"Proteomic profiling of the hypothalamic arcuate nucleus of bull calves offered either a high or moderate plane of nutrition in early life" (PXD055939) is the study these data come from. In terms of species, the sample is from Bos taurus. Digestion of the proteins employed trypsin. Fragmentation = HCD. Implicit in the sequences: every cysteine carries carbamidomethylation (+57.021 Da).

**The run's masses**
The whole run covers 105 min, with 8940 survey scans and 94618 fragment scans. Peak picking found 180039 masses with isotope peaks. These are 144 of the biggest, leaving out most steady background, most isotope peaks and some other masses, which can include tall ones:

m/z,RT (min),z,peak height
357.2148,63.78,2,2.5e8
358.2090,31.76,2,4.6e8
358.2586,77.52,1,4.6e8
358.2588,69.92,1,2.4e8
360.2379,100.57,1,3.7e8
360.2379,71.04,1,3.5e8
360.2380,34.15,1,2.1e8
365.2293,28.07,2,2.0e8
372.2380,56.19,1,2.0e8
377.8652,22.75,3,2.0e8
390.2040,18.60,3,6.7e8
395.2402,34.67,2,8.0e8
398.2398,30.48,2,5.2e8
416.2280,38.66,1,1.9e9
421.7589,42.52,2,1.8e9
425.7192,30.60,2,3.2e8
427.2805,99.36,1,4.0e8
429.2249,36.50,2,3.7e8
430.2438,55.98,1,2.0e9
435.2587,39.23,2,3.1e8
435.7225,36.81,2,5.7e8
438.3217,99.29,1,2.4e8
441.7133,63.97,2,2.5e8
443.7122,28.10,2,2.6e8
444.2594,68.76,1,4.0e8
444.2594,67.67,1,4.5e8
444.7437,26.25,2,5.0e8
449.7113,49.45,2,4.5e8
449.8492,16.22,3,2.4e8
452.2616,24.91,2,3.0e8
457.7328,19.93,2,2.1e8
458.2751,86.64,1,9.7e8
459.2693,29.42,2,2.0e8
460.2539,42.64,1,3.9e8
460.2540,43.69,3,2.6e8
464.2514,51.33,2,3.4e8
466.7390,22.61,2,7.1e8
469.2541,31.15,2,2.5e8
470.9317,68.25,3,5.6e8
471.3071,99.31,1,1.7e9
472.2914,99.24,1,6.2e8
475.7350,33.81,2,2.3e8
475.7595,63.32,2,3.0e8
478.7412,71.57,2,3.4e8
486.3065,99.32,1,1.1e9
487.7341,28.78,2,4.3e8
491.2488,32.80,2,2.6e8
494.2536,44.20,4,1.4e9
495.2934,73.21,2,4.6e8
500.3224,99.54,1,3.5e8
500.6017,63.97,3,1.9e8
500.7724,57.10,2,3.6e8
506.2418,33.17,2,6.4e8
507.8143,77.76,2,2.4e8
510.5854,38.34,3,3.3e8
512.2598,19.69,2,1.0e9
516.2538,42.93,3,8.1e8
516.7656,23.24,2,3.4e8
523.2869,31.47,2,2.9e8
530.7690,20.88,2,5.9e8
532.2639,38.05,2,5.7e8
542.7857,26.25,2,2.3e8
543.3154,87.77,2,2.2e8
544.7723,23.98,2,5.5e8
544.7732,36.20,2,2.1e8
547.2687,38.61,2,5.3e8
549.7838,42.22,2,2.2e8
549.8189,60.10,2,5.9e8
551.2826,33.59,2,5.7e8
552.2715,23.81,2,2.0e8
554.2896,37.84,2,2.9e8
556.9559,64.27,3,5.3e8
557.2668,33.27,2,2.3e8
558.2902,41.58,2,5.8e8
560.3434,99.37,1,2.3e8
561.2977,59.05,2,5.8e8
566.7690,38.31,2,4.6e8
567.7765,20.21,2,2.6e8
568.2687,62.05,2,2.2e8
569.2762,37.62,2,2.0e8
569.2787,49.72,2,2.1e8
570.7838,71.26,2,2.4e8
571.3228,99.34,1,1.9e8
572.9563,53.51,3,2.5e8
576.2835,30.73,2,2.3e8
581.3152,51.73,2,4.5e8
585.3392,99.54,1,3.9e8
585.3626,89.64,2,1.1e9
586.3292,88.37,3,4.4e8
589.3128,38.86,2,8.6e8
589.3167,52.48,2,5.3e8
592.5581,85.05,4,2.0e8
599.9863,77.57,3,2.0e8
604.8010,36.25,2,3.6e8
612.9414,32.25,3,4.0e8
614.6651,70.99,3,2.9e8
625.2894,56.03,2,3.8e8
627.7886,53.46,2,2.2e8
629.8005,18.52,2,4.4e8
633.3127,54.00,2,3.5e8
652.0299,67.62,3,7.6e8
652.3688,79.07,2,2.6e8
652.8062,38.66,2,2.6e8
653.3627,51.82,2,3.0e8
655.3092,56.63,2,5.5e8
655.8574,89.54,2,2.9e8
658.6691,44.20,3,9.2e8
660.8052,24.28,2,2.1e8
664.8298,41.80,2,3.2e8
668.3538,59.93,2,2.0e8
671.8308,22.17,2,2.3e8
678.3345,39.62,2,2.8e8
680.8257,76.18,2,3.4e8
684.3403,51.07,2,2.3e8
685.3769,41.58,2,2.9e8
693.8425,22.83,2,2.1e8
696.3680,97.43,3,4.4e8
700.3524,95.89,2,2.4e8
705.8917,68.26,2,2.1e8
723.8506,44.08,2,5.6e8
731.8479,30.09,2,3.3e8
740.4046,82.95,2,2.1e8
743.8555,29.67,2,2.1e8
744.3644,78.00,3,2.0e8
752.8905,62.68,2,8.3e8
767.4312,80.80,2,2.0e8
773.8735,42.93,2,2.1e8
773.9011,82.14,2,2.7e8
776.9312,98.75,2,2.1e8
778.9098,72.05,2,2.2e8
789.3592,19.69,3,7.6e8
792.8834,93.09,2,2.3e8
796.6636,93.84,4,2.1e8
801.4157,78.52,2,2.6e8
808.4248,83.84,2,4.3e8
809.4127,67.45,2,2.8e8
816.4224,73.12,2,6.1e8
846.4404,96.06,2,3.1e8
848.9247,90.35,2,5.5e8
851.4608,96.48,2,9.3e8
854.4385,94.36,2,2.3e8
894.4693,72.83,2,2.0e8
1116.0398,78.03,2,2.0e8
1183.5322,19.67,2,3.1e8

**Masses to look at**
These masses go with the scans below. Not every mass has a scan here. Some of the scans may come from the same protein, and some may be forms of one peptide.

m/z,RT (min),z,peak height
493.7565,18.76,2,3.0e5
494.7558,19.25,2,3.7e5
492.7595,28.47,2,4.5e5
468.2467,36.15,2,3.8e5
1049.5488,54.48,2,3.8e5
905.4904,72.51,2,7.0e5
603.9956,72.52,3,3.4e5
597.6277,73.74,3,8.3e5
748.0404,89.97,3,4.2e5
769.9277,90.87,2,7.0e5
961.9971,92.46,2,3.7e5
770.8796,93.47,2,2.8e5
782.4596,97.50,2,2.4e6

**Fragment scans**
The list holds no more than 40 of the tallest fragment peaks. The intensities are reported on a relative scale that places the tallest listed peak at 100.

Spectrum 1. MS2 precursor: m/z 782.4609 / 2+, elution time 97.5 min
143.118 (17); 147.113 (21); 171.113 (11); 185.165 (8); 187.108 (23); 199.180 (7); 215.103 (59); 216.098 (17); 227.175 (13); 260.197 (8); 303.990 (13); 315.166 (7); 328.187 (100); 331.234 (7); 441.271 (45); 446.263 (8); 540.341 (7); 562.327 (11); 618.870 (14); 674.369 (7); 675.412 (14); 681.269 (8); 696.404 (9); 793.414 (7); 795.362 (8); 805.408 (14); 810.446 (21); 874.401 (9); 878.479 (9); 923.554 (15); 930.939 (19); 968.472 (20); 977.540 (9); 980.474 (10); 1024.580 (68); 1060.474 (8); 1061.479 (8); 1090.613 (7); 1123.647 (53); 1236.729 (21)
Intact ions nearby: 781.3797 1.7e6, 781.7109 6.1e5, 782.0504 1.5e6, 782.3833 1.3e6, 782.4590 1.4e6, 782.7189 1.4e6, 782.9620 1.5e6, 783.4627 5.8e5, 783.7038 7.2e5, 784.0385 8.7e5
Peptide call: DVLLVTLNHLDAIK
Estimated confidence: 99%
Alternatives: nothing close
What each peak is: {"147.11": "y1", "187.11": "a2", "199.18": "LL-CO internal", "215.10": "b2", "227.18": "LL internal", "260.20": "y2", "328.19": "b3", "331.23": "y3", "441.27": "b4", "446.26": "y4", "540.34": "b5", "562.33": "y10 2+", "618.87": "y11 2+", "675.41": "y12 2+", "696.40": "y6", "793.41": "y7-NH3", "810.45": "y7", "1024.58": "y9", "1123.65": "y10", "1236.73": "y11"}

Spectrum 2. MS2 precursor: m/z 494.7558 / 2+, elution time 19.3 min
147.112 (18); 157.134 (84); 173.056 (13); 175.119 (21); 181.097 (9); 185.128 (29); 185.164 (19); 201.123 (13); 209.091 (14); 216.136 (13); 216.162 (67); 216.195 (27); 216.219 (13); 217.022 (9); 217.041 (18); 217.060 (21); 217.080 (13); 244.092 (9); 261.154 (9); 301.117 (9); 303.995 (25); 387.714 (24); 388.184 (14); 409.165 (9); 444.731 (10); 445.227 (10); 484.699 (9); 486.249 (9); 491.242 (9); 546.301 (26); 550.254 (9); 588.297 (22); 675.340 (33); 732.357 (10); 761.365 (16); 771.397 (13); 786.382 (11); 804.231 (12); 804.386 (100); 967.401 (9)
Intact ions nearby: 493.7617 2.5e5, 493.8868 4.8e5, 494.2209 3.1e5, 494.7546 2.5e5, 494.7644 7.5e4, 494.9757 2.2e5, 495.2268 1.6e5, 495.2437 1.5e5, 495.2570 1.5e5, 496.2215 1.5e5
Peptide call: AIEEGQSVR
Estimated confidence: 98%
Alternatives: nothing close
What each peak is: {"157.13": "a2", "175.12": "y1", "185.13": "b2", "486.25": "precursor-NH3 2+", "546.30": "y5", "675.34": "y6", "786.38": "y7-H2O", "804.39": "y7"}

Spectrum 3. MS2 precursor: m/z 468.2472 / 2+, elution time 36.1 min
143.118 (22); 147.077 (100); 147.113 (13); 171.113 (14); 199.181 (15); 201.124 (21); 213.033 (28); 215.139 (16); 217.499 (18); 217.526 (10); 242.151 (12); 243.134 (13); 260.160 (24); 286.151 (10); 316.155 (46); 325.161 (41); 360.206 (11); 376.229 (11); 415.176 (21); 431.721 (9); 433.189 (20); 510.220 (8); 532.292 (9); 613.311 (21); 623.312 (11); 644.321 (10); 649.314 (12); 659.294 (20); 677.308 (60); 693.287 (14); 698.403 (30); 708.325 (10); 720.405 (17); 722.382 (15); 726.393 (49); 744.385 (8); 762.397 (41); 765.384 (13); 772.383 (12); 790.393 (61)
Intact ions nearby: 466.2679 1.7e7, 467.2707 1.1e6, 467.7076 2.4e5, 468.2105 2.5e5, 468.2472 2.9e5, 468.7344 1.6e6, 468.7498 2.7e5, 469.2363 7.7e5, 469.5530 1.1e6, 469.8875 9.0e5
Peptide call: GLAAITM[Oxidation]DK
Estimated confidence: 99%
Alternatives: nothing close
What each peak is: {"143.12": "a2", "147.11": "y1", "171.11": "b2", "242.15": "b3", "510.22": "y4", "623.31": "y5", "765.38": "y7"}

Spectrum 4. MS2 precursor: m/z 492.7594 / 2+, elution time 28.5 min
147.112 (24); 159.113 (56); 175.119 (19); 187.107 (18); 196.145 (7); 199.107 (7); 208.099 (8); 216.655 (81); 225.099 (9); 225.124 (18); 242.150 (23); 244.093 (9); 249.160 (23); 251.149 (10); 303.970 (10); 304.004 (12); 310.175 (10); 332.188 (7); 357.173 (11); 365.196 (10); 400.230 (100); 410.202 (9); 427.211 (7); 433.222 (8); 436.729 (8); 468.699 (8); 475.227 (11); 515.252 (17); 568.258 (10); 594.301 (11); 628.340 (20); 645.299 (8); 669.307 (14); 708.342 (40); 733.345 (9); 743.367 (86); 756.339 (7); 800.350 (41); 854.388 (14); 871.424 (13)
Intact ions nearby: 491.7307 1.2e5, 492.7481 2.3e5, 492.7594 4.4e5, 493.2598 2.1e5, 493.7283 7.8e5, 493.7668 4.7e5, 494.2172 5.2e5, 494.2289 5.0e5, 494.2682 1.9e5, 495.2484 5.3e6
Peptide call: LQDIDPQR
Estimated confidence: 99%
Alternatives: nothing close
What each peak is: {"175.12": "y1", "225.12": "b2-NH3", "242.15": "b2", "244.09": "QD internal", "357.17": "b3", "400.23": "y3", "427.21": "y7-H2O 2+", "515.25": "y4", "568.26": "b5-NH3", "628.34": "y5", "743.37": "y6", "854.39": "y7-NH3", "871.42": "y7"}

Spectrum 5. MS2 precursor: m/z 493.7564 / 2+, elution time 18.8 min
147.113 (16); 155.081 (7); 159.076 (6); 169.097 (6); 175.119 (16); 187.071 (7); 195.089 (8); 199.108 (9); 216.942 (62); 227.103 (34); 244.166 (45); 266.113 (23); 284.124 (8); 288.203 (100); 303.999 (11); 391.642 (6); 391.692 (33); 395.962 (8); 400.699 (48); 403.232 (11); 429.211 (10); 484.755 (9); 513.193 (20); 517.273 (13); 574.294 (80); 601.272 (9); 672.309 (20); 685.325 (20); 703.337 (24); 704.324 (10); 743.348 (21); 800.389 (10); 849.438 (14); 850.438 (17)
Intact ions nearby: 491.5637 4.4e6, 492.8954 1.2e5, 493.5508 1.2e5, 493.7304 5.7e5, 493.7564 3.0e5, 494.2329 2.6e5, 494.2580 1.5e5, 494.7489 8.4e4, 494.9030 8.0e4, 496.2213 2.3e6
Peptide call: HGGSYVAAPK
Estimated confidence: 99%
Alternatives: nothing close
What each peak is: {"147.11": "y1", "195.09": "b2", "244.17": "y2", "484.76": "precursor-H2O 2+", "601.27": "b6", "672.31": "b7", "743.35": "b8", "849.44": "y9"}
Probably mixed in: EGPEGNDIR/2 at m/z 493.73, with y1 175.12, b2 187.07, b3 284.12, y2 288.20, y3 403.23, y4 517.27, y5 574.29, y6 703.34, y7 800.39

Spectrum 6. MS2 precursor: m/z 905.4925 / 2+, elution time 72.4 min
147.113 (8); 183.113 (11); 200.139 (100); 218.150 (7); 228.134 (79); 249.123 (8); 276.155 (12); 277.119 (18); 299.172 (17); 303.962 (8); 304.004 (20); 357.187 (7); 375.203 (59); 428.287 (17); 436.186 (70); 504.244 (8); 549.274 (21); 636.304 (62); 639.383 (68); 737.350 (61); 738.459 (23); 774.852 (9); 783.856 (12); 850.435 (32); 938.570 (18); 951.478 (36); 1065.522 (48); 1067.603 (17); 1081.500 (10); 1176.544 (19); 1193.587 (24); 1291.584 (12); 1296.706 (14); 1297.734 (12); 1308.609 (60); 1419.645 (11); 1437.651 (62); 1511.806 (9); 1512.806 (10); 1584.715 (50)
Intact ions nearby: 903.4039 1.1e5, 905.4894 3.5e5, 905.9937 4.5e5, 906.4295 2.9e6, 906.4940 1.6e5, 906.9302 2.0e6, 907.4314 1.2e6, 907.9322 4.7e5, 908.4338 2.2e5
Peptide call: NLASQTQESIVPNPLAK
Estimated confidence: 99%
Alternatives: nothing close
What each peak is: {"147.11": "y1", "200.14": "a2", "218.15": "y2", "228.13": "b2", "299.17": "b3", "428.29": "y4", "639.38": "y6", "938.57": "y9", "1067.60": "y10", "1296.71": "y12", "1511.81": "y14", "1512.81": "y14 isotope"}
Probably mixed in: NLFEDQNTLTSICEK/2 at m/z 906.43, with y2 276.16, b3 375.20, y3 436.19, b4 504.24, y4 549.27, y5 636.30, y6 737.35, y7 850.44, y8 951.48, y9 1065.52, y10 1193.59, y11 1308.61, y12 1437.65, y13 1584.72

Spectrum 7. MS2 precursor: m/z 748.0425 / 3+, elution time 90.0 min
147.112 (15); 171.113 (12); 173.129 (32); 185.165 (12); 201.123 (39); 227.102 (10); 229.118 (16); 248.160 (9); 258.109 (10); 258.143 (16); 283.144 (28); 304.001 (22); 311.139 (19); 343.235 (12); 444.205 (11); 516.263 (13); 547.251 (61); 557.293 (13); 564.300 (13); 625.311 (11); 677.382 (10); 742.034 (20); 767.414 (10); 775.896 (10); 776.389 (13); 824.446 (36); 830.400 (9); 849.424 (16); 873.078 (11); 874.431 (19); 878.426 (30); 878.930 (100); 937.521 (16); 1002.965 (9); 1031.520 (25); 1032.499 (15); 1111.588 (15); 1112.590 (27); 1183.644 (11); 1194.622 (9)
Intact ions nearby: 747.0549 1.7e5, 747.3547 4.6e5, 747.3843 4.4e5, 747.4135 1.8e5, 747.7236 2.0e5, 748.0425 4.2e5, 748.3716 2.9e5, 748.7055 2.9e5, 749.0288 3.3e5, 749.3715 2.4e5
Peptide call: QESSLFSLTFAPHGYTEVTK
Estimated confidence: 90%
Alternatives: nothing close
What each peak is: {"147.11": "y1", "248.16": "y2", "258.11": "b2", "516.26": "y9 2+", "625.31": "y11 2+", "742.03": "precursor-H2O 3+", "775.90": "y14 2+", "849.42": "y15 2+", "874.43": "b8-H2O", "1031.52": "y9"}

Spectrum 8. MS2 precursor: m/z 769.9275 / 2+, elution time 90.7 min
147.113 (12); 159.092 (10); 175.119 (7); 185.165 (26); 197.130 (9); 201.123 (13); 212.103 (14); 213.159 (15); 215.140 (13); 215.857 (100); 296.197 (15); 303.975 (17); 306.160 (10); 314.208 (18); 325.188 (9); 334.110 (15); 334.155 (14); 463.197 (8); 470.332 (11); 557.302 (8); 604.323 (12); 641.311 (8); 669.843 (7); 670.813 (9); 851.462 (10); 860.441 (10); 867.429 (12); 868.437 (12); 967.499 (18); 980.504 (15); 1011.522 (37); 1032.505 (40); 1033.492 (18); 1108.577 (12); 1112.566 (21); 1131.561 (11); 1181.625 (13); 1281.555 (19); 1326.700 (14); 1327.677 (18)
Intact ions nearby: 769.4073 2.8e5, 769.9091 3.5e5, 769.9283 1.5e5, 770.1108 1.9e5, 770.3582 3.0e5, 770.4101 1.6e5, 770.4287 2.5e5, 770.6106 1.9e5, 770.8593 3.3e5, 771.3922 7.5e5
Peptide call: IVTLTPFYTIENK
Estimated confidence: 99%
Alternatives: nothing close
What each peak is: {"147.11": "y1", "185.17": "a2", "213.16": "b2", "296.20": "b3-H2O", "314.21": "b3", "1011.52": "y8", "1112.57": "y9", "1326.70": "y11"}

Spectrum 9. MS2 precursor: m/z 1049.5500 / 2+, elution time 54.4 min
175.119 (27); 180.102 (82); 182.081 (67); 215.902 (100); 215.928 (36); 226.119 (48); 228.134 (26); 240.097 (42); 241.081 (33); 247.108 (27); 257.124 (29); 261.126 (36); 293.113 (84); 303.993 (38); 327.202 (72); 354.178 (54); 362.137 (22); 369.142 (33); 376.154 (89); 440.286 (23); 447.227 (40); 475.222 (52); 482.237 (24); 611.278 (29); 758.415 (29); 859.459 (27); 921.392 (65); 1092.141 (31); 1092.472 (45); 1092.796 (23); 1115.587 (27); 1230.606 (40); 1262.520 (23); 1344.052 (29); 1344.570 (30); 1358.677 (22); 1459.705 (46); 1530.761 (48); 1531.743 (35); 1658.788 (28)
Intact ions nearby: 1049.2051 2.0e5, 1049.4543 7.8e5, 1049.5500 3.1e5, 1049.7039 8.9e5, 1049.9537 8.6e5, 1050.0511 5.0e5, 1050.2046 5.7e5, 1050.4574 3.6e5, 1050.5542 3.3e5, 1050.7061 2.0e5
Peptide call: VINIQATQDQQTNQELVR
Estimated confidence: 99%
Alternatives: nothing close
What each peak is: {"175.12": "y1", "327.20": "b3", "440.29": "b4", "758.42": "y6", "859.46": "y7", "1115.59": "y9", "1230.61": "y10", "1358.68": "y11", "1459.71": "y12", "1530.76": "y13", "1658.79": "y14"}

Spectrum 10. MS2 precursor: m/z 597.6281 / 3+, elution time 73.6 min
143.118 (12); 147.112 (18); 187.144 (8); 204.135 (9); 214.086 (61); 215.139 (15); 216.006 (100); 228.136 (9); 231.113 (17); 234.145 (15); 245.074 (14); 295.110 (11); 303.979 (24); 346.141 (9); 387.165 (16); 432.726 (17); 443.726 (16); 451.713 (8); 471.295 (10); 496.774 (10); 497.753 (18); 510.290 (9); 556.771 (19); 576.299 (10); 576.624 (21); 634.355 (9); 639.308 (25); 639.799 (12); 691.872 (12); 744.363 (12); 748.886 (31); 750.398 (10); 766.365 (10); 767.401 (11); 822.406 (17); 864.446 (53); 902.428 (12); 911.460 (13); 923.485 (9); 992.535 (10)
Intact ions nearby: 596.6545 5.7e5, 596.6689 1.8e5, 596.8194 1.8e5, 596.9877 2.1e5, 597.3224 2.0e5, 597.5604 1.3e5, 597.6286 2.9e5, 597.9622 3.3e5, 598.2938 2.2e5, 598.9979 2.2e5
Peptide call: FM[Oxidation]DELFKPQELYSK
Estimated confidence: 99%
Alternatives: nothing close
What each peak is: {"147.11": "y1", "231.11": "b2-CH4SO", "234.15": "y2", "295.11": "b2", "346.14": "b3-CH4SO", "432.73": "y7 2+", "496.77": "y8 2+", "510.29": "y4", "748.89": "y12 2+", "767.40": "y6", "822.41": "y13 2+", "864.45": "y7", "992.54": "y8"}

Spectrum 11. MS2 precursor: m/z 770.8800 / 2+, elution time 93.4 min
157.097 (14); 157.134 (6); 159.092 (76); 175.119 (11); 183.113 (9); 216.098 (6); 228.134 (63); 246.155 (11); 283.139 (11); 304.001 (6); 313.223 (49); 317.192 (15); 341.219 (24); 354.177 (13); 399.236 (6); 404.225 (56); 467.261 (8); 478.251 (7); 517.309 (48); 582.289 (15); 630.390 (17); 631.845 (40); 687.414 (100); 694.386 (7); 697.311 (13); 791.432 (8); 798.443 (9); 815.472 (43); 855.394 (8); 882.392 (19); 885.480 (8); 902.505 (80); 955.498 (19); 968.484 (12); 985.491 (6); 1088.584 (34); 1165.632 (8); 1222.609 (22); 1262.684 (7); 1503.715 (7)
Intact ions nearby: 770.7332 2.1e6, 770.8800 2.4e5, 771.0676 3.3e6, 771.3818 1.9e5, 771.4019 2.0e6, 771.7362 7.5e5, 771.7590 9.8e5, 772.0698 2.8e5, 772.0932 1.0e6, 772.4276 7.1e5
Peptide call: VMNDIISTMFNQK
Estimated confidence: 60%
Alternatives: other 40%
What each peak is: {"855.39": "y7", "968.48": "y8"}

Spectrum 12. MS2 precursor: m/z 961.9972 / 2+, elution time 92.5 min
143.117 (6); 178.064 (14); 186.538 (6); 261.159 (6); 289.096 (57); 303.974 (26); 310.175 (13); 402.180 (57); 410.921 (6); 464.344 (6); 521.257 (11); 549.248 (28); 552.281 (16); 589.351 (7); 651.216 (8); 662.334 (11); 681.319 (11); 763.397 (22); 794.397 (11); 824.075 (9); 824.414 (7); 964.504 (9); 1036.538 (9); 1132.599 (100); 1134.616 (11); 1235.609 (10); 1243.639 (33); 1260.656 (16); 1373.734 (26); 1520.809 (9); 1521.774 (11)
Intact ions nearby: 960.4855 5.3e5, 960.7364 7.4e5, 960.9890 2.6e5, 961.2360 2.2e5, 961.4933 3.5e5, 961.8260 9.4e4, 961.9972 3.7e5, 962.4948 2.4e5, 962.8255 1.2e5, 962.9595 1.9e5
Peptide call: CQLFIQPAGILENQYK isolated at M+1
Estimated confidence: 99%
Alternatives: nothing close
What each peak is: {"261.16": "LF internal", "289.10": "b2", "310.18": "y2", "402.18": "b3", "521.26": "a4", "549.25": "b4", "552.28": "y4", "662.33": "b5", "681.32": "y5", "794.40": "y6", "964.50": "y8", "1132.60": "y10", "1243.64": "y11-NH3", "1260.66": "y11", "1373.73": "y12", "1520.81": "y13"}

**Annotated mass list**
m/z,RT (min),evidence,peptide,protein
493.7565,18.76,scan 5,HGGSYVAAPK,OSCP1
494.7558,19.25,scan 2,AIEEGQSVR,VPS13C
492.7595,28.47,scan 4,LQDIDPQR,LGI3
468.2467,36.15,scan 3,GLAAITM[Oxidation]DK,VPS13C
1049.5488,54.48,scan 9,VINIQATQDQQTNQELVR,OSCP1
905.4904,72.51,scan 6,NLASQTQESIVPNPLAK,OSCP1
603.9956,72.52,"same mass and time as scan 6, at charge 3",NLASQTQESIVPNPLAK,OSCP1
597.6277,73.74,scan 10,FM[Oxidation]DELFKPQELYSK,OSCP1
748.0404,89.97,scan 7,QESSLFSLTFAPHGYTEVTK,VPS13C
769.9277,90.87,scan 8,IVTLTPFYTIENK,VPS13C
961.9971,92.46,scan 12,CQLFIQPAGILENQYK isolated at M+1,VPS13C
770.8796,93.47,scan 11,VMNDIISTMFNQK (uncertain),"OSCP1, if the peptide is right"
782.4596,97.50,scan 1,DVLLVTLNHLDAIK,OSCP1

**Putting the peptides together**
- Scans 1, 5, 6, 9 and 10: 5 peptides of Protein OSCP1 (OSCP1, Q29S00). These scans cover residues 51-64, 110-123, 223-232, 267-283 and 334-351 of its 379 residues. Scan 11 may belong here too.
- Scans 2, 3, 7, 8 and 12: 5 peptides of Vacuolar protein sorting 13 homolog C (VPS13C, E1BPX1). These scans cover residues 2483-2502, 2588-2603, 2865-2877, 3488-3496 and 3725-3733 of its 3753 residues.